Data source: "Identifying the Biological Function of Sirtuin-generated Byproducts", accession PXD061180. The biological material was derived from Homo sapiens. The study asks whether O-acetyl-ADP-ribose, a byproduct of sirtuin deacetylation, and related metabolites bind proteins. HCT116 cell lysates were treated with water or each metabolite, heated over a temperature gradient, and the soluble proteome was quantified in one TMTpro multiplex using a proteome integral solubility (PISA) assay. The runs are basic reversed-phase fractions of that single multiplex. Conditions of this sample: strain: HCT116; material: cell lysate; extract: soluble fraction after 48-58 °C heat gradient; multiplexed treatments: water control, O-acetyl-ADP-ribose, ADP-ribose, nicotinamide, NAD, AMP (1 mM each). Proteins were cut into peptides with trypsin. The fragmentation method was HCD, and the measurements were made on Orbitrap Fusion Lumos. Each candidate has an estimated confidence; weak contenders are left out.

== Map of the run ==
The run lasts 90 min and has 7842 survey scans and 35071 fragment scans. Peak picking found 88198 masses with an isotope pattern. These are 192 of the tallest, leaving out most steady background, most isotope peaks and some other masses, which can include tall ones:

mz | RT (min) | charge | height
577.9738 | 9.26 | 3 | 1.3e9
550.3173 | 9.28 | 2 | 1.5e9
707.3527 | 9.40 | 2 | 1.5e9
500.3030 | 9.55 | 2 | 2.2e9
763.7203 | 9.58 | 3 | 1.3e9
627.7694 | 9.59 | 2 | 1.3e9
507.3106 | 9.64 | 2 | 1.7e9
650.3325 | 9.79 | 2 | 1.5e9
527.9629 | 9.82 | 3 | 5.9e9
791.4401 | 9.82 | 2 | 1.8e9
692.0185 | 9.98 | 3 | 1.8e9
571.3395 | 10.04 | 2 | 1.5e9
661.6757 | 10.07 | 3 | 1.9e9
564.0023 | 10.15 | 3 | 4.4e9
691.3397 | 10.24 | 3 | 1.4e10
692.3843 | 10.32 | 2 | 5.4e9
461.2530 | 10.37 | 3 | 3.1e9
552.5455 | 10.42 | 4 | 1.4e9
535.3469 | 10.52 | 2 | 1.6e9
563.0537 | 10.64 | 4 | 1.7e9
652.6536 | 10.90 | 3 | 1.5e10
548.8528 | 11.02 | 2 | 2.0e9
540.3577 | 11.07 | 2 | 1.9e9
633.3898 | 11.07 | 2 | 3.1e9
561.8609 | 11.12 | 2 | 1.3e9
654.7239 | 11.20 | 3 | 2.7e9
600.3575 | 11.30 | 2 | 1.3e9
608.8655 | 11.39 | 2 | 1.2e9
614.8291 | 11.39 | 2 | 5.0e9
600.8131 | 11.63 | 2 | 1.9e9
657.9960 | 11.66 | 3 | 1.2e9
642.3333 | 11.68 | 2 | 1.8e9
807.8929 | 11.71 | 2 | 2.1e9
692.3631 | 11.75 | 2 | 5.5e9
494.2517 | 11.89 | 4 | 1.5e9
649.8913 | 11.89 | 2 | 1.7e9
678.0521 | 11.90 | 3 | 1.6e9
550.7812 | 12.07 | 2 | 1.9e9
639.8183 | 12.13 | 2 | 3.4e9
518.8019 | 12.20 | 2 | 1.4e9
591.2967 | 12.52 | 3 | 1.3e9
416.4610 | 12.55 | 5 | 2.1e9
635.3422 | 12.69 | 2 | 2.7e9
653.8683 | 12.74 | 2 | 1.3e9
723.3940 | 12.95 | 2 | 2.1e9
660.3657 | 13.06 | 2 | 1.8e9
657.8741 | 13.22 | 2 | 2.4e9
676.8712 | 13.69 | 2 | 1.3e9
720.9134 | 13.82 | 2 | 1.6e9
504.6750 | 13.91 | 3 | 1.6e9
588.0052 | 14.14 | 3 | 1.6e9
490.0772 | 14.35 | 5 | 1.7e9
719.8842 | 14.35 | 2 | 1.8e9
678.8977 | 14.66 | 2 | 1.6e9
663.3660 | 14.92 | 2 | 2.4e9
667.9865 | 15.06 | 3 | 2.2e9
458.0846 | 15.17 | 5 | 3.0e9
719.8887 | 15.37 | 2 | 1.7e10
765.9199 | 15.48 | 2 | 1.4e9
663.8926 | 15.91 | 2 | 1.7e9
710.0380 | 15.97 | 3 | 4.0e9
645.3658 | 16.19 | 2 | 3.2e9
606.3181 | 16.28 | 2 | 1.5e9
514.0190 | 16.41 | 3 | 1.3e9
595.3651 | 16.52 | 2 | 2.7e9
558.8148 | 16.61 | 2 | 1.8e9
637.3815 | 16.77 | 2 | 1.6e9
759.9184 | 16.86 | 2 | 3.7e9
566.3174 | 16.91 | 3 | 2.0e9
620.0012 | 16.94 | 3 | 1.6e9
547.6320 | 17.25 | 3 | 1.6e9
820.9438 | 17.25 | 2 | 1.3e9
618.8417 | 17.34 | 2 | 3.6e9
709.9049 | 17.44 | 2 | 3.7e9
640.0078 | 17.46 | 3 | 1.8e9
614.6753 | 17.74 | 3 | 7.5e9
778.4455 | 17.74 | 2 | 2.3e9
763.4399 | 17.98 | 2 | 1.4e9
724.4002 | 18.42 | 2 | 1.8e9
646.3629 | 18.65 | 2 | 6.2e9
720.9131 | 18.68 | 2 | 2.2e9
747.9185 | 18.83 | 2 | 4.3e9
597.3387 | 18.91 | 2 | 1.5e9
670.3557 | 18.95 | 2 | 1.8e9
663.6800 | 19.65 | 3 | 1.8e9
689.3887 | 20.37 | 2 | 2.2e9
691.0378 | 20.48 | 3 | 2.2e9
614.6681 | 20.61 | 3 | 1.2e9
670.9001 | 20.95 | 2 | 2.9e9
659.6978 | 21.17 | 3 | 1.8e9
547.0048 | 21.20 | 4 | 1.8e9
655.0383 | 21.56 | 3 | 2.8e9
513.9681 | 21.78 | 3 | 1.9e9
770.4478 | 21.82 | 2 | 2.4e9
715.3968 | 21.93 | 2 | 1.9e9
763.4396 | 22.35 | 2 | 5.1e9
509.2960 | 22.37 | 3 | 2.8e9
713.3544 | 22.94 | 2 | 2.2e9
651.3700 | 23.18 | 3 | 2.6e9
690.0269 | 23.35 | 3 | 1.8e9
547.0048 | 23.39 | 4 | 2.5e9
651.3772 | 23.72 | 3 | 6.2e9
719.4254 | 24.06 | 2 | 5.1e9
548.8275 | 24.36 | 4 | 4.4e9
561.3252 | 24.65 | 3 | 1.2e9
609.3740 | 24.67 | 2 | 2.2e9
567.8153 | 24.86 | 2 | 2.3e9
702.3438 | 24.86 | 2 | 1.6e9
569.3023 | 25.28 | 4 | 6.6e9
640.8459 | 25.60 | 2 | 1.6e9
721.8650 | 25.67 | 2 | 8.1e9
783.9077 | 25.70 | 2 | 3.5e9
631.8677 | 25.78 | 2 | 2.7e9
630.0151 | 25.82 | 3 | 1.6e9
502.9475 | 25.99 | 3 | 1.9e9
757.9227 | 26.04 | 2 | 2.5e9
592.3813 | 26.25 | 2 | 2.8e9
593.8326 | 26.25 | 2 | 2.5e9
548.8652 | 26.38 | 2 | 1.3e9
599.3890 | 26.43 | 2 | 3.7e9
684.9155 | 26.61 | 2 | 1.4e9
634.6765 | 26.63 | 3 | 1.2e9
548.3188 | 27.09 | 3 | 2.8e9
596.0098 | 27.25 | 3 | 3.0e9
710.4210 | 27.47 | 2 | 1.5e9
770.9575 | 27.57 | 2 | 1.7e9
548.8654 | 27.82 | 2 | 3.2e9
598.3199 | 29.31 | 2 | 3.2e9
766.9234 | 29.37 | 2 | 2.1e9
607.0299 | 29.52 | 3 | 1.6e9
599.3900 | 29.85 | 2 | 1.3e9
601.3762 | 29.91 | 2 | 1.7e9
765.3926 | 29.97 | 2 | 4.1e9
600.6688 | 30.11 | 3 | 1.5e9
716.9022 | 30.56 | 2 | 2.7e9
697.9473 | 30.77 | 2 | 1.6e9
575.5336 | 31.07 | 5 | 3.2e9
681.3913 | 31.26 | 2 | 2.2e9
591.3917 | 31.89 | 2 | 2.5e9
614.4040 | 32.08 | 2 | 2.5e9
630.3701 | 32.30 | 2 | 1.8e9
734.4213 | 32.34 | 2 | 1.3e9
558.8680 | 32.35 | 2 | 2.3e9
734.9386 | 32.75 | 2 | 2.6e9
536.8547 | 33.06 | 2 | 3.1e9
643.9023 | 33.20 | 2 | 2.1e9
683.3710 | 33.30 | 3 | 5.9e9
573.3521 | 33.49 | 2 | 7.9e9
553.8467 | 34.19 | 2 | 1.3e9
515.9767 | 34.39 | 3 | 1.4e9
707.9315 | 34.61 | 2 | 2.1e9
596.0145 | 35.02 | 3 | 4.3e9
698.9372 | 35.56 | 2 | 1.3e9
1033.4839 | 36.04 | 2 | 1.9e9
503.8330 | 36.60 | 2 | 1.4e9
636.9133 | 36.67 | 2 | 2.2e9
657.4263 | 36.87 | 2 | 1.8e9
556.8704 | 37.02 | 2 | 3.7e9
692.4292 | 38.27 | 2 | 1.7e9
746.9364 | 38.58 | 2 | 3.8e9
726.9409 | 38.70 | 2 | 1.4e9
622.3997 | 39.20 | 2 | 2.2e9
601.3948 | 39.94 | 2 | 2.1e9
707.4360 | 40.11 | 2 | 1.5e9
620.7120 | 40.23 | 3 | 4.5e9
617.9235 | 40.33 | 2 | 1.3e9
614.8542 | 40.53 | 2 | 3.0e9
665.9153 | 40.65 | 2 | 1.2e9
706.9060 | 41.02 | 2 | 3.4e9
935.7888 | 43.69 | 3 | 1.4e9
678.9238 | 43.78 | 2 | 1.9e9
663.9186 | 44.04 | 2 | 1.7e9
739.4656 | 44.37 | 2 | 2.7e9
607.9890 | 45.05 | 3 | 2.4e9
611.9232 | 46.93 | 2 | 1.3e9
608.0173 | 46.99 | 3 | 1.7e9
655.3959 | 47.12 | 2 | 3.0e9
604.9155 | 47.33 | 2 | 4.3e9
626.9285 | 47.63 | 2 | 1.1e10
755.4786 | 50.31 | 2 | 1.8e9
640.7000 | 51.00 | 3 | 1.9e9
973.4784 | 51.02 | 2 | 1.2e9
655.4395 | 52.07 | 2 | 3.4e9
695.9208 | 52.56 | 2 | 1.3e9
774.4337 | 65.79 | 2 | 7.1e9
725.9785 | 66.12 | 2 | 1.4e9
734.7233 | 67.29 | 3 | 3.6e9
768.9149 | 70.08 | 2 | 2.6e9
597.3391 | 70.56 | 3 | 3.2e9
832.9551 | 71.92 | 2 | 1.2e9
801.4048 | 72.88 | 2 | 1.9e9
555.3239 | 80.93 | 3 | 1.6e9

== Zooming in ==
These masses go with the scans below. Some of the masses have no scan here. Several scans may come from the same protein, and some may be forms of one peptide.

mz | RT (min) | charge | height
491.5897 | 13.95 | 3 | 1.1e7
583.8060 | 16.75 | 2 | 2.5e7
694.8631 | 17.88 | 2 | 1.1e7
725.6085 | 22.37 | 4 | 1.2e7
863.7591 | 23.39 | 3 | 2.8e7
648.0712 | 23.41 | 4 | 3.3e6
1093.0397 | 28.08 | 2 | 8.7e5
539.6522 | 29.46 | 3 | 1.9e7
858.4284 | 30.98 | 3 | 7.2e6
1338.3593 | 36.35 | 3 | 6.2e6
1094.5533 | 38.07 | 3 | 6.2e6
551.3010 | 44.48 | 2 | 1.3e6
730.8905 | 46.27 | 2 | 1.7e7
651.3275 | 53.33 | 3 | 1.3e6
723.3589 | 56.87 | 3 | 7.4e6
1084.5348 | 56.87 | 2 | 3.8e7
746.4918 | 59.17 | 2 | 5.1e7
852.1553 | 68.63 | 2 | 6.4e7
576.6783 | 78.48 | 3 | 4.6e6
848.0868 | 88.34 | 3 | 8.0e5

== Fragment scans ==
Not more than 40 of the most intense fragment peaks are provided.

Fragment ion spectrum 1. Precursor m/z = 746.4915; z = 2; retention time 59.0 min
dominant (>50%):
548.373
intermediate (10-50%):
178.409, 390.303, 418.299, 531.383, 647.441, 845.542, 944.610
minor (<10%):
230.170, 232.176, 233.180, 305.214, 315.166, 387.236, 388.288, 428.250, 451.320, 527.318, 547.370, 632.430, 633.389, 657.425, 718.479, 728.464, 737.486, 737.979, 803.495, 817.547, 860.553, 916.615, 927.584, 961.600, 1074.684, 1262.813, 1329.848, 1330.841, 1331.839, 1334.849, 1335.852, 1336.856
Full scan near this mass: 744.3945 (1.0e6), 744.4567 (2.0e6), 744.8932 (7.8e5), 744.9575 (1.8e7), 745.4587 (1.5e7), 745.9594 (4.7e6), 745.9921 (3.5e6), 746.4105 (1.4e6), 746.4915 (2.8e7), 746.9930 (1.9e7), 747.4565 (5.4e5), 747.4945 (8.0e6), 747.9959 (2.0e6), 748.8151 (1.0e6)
Peak labels: 305.214 whole tag, 315.166 internal TNV, 390.303 a1, 418.299 b1, 428.250 internal LTNV, 451.320 y1, 531.383 b2, 548.373 y2, 632.430 b3, 647.441 y3, 728.464 b4-H2O, 737.486 prec-H2O++, 737.979 prec-NH3++, 817.547 a5, 845.542 b5, 860.553 y5, 916.615 a6, 927.584 b6-NH3, 944.610 b6, 961.600 y6, 1074.684 y7
Suggested sequence: [+304.2071]-ILTNVVPK[+304.2071], near certain

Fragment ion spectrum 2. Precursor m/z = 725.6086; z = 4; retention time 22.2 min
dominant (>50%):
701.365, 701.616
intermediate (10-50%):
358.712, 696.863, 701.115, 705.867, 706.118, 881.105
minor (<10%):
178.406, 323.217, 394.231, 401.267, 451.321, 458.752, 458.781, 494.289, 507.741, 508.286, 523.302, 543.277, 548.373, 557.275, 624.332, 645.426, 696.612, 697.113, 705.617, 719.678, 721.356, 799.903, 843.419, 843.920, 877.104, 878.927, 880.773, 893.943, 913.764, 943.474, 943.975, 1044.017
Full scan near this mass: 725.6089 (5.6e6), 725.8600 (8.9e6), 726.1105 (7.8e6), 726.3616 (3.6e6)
Peak labels: 323.217 y3++, 358.712 b3-H3PO4++, 394.231 b4-H3PO4++, 401.267 y4++, 451.321 y1, 458.752 b5-H3PO4++, 458.781 y5++, 507.741 b5++, 508.286 b6-H3PO4++, 523.302 y6++, 548.373 y2, 557.275 b6++, 624.332 y8++, 645.426 y3, 696.863 y9-H2O++, 701.115 prec-H3PO4++++, 701.365 prec-H3PO4++++ iso1, 701.616 prec-H3PO4++++ iso2, 705.867 y9++, 721.356 prec-NH3++++, 799.903 y11++, 843.419 y12++, 843.920 y12++ iso1, 878.927 b13-H3PO4++, 893.943 y13++, 943.474 y14++, 943.975 y14++ iso1
Suggested sequence: [+304.2071]-RWS[+79.9663]AEVTSSTYSDEDRPPK[+304.2071], very likely

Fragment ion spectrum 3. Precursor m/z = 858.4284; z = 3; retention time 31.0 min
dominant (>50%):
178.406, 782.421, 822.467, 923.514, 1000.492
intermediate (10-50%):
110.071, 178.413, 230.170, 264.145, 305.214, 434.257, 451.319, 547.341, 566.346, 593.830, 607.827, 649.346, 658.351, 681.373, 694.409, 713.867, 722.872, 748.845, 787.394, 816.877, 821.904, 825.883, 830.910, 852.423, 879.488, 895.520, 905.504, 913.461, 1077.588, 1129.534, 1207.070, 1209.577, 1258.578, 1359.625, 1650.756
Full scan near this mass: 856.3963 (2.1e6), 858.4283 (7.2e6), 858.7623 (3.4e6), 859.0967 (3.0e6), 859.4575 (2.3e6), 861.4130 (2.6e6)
Peak labels: 110.071 immonium H, 305.214 whole tag, 434.257 b1, 451.319 y1, 547.341 b2, 566.346 y2, 607.827 b8++, 649.346 b9-H2O++, 658.351 b9++, 681.373 y3, 694.409 b3, 713.867 b10-H2O++, 722.872 b10++, 748.845 y10++, 782.421 y4, 787.394 b11++, 816.877 y12-H2O++, 821.904 b12-H2O++, 822.467 b4, 825.883 y12++, 830.910 b12++, 852.423 prec-H2O+++, 895.520 a5, 905.504 b5-H2O, 913.461 y5, 923.514 b5, 1000.492 y6, 1077.588 b7, 1129.534 y7, 1258.578 y8, 1359.625 y9, 1650.756 y12
Suggested sequence: [+304.2071]-ELFQTPGHTEESMTDDK[+304.2071], near certain

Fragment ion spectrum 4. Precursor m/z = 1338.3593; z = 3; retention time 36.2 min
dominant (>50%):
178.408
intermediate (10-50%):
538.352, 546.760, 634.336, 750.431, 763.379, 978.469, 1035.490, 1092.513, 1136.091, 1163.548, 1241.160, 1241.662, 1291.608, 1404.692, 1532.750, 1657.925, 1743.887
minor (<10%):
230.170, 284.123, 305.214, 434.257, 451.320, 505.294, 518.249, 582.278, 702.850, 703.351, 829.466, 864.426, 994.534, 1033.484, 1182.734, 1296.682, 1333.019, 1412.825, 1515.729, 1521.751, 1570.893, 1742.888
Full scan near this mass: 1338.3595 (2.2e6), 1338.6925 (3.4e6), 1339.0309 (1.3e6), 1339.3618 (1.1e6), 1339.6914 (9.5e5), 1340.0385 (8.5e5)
Peak labels: 284.123 internal PAD, 305.214 whole tag, 434.257 b1, 451.320 y1, 505.294 b2, 538.352 y2, 634.336 b3, 750.431 y4, 763.379 b4, 829.466 y10++, 864.426 b5, 978.469 b6, 994.534 y13++, 1035.490 b7, 1092.513 b8, 1136.091 y16++, 1163.548 b9, 1182.734 y5, 1241.160 y18++, 1241.662 y18++ iso1, 1291.608 b10, 1296.682 y19-NH3++, 1404.692 b11, 1412.825 y7, 1515.729 b12-NH3, 1532.750 b12, 1570.893 y9, 1657.925 y10, 1742.888 b14, 1743.887 b14 iso1
Suggested sequence: [+304.2071]-EAEETNGGAQIQPLPADC[+57.0215]GISSATEK[+304.2071]PDSK[+304.2071], near certain

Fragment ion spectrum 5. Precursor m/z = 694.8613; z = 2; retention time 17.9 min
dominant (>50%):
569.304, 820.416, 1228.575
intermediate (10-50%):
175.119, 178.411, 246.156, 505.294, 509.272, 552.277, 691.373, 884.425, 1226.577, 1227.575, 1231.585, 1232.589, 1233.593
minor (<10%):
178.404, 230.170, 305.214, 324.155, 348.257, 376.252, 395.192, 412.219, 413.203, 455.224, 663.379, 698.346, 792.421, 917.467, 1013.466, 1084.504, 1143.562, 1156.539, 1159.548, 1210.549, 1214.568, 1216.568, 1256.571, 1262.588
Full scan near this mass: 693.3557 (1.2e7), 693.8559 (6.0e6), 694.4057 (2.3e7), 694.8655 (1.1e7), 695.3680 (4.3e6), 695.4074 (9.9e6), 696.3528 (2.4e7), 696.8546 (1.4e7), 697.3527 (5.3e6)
Peak labels: 175.119 y1, 246.156 y2, 305.214 whole tag, 324.155 internal EPP, 348.257 a1, 376.252 b1, 395.192 internal PPEA, 455.224 y4-NH3, 505.294 b2, 552.277 y5-NH3, 569.304 y5, 663.379 a3, 691.373 b3, 698.346 y6, 792.421 a4, 820.416 b4, 884.425 y7, 917.467 b5, 1013.466 y8, 1143.562 b7
Suggested sequence: [+304.2071]-AEWEPPEAR, near certain

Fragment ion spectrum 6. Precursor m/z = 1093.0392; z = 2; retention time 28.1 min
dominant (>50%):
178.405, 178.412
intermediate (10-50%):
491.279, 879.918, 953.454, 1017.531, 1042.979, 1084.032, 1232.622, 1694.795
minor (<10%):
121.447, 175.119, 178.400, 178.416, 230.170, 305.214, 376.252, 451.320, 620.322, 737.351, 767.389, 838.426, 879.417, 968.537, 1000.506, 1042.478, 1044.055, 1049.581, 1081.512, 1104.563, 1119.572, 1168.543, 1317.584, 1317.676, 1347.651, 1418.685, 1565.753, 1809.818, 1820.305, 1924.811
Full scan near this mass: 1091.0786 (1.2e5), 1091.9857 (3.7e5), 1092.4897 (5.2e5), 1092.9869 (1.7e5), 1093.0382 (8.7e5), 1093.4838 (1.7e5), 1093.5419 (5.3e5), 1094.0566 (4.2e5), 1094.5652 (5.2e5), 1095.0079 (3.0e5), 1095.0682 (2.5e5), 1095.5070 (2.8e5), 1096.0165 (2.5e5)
Peak labels: 175.119 y1, 305.214 whole tag, 376.252 b1, 491.279 b2, 620.322 b3, 767.389 b4, 838.426 b5, 953.454 b6, 1000.506 y10-NH3, 1017.531 y10, 1081.512 b7, 1084.032 prec-H2O++, 1104.563 y11, 1168.543 b8, 1232.622 y12, 1347.651 y13, 1418.685 y14, 1565.753 y15, 1694.795 y16, 1809.818 y17
Suggested sequence: [+304.2071]-ADEFADQSPGNLSSSSLR, near certain

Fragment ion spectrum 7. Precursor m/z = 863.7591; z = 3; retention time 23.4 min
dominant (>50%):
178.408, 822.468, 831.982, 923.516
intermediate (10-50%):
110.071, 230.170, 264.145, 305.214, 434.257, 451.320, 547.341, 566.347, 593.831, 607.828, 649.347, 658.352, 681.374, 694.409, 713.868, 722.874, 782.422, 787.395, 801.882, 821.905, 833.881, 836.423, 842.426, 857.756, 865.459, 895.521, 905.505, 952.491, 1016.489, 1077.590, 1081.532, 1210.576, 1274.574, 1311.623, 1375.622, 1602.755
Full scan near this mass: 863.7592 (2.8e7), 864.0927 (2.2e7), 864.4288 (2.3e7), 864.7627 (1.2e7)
Against scan 3, this peptide measures about 15.99 Da heavier. Recurring here: that scan's b8++, b9++, b10++, b11++, y1, y2, y3 and y4. Shifted by that mass, divided by the ion's charge: that scan's y6 to 1016.489, y8 to 1274.574, y9 to 1375.622, y12++ to 833.881.
Peak labels: 110.071 immonium H, 305.214 whole tag, 434.257 b1, 451.320 y1, 547.341 b2, 566.347 y2, 607.828 b8++, 649.347 b9-H2O++, 658.352 b9++, 681.374 y3, 694.409 b3, 713.868 b10-H2O++, 722.874 b10++, 782.422 y4, 787.395 b11++, 801.882 y12-CH4SO++, 821.905 b12-H2O++, 822.468 b4, 833.881 y12++, 842.426 prec-CH4SO+++, 857.756 prec-H2O+++, 865.459 y5-CH4SO, 895.521 a5, 905.505 b5-H2O, 923.516 b5, 952.491 y6-CH4SO, 1016.489 y6, 1077.590 b7, 1081.532 y7-CH4SO, 1210.576 y8-CH4SO, 1274.574 y8, 1311.623 y9-CH4SO, 1375.622 y9, 1602.755 y12-CH4SO
Suggested sequence: [+304.2071]-ELFQTPGHTEESM[+15.9949]TDDK[+304.2071], near certain

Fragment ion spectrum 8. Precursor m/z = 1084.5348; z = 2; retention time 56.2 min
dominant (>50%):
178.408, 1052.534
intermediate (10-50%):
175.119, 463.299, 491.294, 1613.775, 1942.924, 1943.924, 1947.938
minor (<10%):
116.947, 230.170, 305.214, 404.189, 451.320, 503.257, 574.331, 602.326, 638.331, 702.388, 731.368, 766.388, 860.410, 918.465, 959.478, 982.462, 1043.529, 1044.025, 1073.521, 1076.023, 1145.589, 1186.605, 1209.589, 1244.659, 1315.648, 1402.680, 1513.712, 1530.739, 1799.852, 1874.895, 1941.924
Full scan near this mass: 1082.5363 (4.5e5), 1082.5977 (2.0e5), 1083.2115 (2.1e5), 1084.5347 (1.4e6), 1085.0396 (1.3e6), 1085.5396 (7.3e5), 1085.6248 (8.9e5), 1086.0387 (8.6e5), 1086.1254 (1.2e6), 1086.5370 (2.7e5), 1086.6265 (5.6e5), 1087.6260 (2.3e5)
Peak labels: 175.119 y1, 305.214 whole tag, 404.189 y3, 463.299 a1, 491.294 b1, 503.257 y4, 574.331 b2-CH4SO, 602.326 y5, 638.331 b2, 702.388 b3-CH4SO, 731.368 y6, 766.388 b3, 860.410 y7, 918.465 b5-CH4SO, 959.478 y8, 982.462 b5, 1052.534 prec-CH4SO++, 1073.521 y9, 1076.023 prec-NH3++, 1145.589 b7-CH4SO, 1186.605 y10, 1209.589 b7, 1244.659 b8-CH4SO, 1315.648 y11, 1402.680 y12, 1513.712 y13-NH3, 1530.739 y13, 1613.775 y14-CH4SO
Suggested sequence: [+304.2071]-WM[+15.9949]QSELNVEEVVNDR, near certain

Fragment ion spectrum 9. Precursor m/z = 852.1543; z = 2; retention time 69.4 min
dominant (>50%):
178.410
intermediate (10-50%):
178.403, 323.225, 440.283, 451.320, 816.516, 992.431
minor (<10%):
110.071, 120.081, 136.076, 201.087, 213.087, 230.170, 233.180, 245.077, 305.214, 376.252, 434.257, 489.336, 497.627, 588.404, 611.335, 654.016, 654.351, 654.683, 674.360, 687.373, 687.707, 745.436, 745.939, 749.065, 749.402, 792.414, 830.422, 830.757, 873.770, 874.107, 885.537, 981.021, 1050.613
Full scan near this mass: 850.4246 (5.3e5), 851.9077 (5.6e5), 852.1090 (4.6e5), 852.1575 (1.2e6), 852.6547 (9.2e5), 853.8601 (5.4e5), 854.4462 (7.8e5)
Peak labels: no assignments
Suggested sequence: no confident match

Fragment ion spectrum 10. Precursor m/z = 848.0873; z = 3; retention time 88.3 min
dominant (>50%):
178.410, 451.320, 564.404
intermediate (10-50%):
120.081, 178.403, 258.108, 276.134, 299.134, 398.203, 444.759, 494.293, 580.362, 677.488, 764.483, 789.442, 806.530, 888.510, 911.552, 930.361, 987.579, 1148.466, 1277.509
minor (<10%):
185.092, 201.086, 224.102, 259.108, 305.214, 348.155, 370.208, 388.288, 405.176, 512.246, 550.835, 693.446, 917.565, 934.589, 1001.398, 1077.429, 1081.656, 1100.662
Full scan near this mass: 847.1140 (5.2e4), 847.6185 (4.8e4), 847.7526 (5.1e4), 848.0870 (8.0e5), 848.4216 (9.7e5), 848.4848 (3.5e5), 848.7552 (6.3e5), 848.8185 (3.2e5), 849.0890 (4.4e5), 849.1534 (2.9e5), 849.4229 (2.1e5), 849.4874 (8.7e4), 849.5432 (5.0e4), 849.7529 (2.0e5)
Peak labels: 120.081 immonium F, 185.092 b2, 201.086 internal AE, 258.108 internal QE, 276.134 internal FQ, 299.134 internal PSGG, 305.214 whole tag, 348.155 internal EFA, 398.203 internal PSGGV, 405.176 internal EFQ, 451.320 y1, 512.246 internal PSGGVN, 564.404 y2, 677.488 y3, 806.530 y4, 917.565 y5-NH3, 934.589 y5, 1081.656 y6
Suggested sequence: [+42.0106]-AAPSGGVNC[+57.0215]EEFAEFQELLK[+304.2071], very likely

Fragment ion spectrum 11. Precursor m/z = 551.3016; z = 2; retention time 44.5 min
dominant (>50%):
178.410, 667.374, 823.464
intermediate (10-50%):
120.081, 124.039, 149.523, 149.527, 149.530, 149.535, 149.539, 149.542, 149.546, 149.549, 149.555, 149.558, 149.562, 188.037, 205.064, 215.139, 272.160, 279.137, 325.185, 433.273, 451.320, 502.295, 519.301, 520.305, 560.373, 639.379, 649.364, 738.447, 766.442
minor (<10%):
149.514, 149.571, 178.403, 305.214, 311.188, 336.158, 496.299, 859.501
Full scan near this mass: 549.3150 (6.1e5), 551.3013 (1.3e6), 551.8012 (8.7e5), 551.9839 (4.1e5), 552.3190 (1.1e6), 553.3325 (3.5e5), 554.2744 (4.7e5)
Peak labels: 120.081 immonium F, 205.064 internal GM[+15.9949], 215.139 y2-CH4SO, 272.160 y3-CH4SO, 279.137 y2, 305.214 whole tag, 336.158 y3, 433.273 b1, 502.295 b2-H2O, 519.301 prec-CH4SO++, 520.305 b2, 639.379 a3, 649.364 b3-H2O, 667.374 b3, 738.447 a4, 766.442 b4, 823.464 b5
Suggested sequence: [+304.2071]-QSFVGM[+15.9949]L, near certain

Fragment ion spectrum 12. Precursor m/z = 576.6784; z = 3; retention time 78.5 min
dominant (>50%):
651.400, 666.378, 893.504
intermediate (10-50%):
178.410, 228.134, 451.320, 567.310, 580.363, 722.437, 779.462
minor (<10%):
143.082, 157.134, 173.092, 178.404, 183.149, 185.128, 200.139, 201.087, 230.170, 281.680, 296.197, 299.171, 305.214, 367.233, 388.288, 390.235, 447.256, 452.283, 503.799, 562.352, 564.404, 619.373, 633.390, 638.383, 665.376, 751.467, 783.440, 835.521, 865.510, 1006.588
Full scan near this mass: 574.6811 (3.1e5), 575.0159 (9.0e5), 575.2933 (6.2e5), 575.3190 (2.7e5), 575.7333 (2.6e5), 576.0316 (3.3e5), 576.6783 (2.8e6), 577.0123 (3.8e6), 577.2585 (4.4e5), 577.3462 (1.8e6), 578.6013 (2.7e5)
Peak labels: 143.082 internal AA, 157.134 internal LA-CO, 173.092 internal AE-CO, 185.128 internal LA, 200.139 internal IN-CO, 201.087 internal AE, 228.134 internal IN, 281.680 y2-H2O++, 299.171 internal NLA, 305.214 whole tag, 451.320 y1, 452.283 b1, 562.352 y2-H2O, 567.310 b2, 580.363 y2, 633.390 y3-H2O, 638.383 a3, 651.400 y3, 666.378 b3, 722.437 y4, 751.467 a4, 779.462 b4, 835.521 y5, 865.510 a5, 893.504 b5, 1006.588 b6
Suggested sequence: [+304.2071]-FDVINLAAEK[+304.2071], near certain

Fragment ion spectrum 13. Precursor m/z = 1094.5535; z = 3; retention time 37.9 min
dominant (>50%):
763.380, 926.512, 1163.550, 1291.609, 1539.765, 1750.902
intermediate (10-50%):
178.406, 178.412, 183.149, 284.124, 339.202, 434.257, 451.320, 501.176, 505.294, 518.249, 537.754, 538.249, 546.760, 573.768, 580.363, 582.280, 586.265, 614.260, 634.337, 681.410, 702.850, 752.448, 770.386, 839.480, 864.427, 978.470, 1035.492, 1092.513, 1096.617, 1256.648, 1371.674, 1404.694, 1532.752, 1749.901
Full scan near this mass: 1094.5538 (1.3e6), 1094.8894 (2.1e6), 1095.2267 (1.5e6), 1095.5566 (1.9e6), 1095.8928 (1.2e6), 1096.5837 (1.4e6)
Relative to scan 4, this peptide measures about 731.42 Da lighter. Recurring here: that scan's b6, b7, b8, b9, b10, b11, b12 and y1. Shifted by that mass, divided by the ion's charge: scan 4's y7 to 681.410 (y3 here), y9 to 839.480 (y5 here), y10 to 926.512 (y6 here), y16++ to 770.386 (y12++ here).
Peak labels: 284.124 internal PAD, 339.202 internal IQP, 434.257 b1, 451.320 y1, 501.176 internal PADC[+57.0215]G, 505.294 b2, 580.363 y2, 614.260 internal PADC[+57.0215]GI, 634.337 b3, 681.410 y3, 752.448 y4, 763.380 b4, 770.386 y12++, 839.480 y5, 864.427 b5, 926.512 y6, 978.470 b6, 1035.492 b7, 1092.513 b8, 1096.617 y8, 1163.550 b9, 1256.648 y9, 1291.609 b10, 1371.674 y10, 1404.694 b11, 1532.752 b12, 1539.765 y12, 1749.901 y14, 1750.902 y14 iso1
Suggested sequence: [+304.2071]-EAEETNGGAQIQPLPADC[+57.0215]GISSATEK[+304.2071], near certain

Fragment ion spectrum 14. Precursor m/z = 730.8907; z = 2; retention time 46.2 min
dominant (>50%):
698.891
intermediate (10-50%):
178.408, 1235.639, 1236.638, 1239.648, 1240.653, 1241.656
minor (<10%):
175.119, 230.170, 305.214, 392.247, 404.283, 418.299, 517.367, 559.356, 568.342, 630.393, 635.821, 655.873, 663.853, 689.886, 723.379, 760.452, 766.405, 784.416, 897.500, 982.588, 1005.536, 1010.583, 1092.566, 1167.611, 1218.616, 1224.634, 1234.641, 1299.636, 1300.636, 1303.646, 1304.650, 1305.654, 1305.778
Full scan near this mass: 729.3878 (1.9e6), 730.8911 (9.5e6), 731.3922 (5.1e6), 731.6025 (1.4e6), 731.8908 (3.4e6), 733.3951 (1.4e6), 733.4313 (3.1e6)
Peak labels: no assignments
Suggested sequence: unidentified

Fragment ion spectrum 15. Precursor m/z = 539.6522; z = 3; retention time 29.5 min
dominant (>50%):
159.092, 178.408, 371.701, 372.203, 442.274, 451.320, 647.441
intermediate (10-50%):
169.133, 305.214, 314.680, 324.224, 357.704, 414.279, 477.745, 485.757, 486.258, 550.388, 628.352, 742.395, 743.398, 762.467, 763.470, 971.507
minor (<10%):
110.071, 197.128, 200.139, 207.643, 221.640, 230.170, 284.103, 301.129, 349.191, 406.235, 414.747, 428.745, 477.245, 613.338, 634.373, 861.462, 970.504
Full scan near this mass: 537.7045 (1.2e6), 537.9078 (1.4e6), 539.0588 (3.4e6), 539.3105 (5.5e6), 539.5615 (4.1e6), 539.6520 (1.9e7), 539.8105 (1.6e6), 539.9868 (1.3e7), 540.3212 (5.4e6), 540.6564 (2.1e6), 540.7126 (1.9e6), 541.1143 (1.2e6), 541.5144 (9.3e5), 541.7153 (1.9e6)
Peak labels: 110.071 immonium H, 159.092 immonium W, 169.133 internal PV-CO, 197.128 internal PV, 221.640 b1++, 301.129 internal WN, 305.214 whole tag, 314.680 b2++, 324.224 y3++, 371.701 b3++, 414.279 a1, 442.274 b1, 451.320 y1, 477.245 b5-NH3++, 485.757 b5++, 550.388 y2, 628.352 b2, 647.441 y3, 742.395 b3, 762.467 y4, 970.504 b5
Suggested sequence: [+304.2071]-HWNIDPVK[+304.2071], near certain

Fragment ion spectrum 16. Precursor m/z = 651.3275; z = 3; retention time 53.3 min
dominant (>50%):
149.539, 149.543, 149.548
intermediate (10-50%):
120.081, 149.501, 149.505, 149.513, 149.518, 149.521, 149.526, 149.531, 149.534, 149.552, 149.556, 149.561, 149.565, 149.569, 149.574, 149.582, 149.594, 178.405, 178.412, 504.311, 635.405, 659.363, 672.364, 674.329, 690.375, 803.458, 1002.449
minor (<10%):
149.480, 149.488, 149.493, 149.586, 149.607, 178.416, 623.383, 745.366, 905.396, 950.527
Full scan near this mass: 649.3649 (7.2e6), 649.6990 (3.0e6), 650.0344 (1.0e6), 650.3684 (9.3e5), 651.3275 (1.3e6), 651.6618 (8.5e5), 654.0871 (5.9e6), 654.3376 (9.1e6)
Peak labels: 120.081 immonium F, 672.364 b4-H2O, 674.329 y5, 690.375 b4, 745.366 y6, 803.458 b5, 905.396 y7, 950.527 b6, 1002.449 y8
Suggested sequence: [+304.2071]-NSPSLFPC[+57.0215]APLC[+57.0215]ER, very likely

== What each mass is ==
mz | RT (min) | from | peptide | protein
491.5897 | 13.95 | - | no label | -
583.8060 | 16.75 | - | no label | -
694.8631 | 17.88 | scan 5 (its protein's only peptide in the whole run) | [+304.2071]-AEWEPPEAR | PM20D2 (rests on one peptide)
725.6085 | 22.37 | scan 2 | [+304.2071]-RWS[+79.9663]AEVTSSTYSDEDRPPK[+304.2071] | ERRFI1
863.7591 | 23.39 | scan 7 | [+304.2071]-ELFQTPGHTEESM[+15.9949]TDDK[+304.2071] | MKI67
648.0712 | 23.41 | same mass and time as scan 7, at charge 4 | [+304.2071]-ELFQTPGHTEESM[+15.9949]TDDK[+304.2071] | MKI67
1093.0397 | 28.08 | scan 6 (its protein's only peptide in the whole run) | [+304.2071]-ADEFADQSPGNLSSSSLR | BORA (rests on one peptide)
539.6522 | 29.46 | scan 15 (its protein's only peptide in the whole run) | [+304.2071]-HWNIDPVK[+304.2071] | B3GLCT (rests on one peptide)
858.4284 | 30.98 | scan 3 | [+304.2071]-ELFQTPGHTEESMTDDK[+304.2071] | MKI67
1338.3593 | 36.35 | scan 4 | [+304.2071]-EAEETNGGAQIQPLPADC[+57.0215]GISSATEK[+304.2071]PDSK[+304.2071] | ERRFI1
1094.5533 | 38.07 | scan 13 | [+304.2071]-EAEETNGGAQIQPLPADC[+57.0215]GISSATEK[+304.2071] | ERRFI1
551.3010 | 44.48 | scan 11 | [+304.2071]-QSFVGM[+15.9949]L | PRKAG1 (or a close relative)
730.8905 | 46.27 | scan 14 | no label | -
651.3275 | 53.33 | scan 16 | [+304.2071]-NSPSLFPC[+57.0215]APLC[+57.0215]ER | ERRFI1
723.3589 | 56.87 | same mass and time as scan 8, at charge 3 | [+304.2071]-WM[+15.9949]QSELNVEEVVNDR | MIX23
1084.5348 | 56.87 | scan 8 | [+304.2071]-WM[+15.9949]QSELNVEEVVNDR | MIX23
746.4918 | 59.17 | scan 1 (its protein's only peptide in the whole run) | [+304.2071]-ILTNVVPK[+304.2071] | PTER (rests on one peptide)
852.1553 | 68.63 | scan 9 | no label | -
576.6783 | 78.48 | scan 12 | [+304.2071]-FDVINLAAEK[+304.2071] | PRKAG1 (or a close relative)
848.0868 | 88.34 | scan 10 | [+42.0106]-AAPSGGVNC[+57.0215]EEFAEFQELLK[+304.2071] | MIX23

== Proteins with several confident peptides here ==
- Scans 2, 4, 13 and 16: 4 peptides of ERBB receptor feedback inhibitor 1 (ERRFI1, Q9UJM3). These scans cover residues 135-148, 300-318 and 413-442 of its 462 residues.
- Scans 8 and 10: 2 peptides of Protein MIX23 (MIX23, Q4VC31). These scans cover residues 2-21 and 111-125 of its 144 residues.
- Scans 11 and 12: 2 peptides of 5'-AMP-activated protein kinase subunit gamma-1 (PRKAG1, P54619). These scans cover residues 80-86 and 244-253 of its 331 residues. Each could also come from a close relative.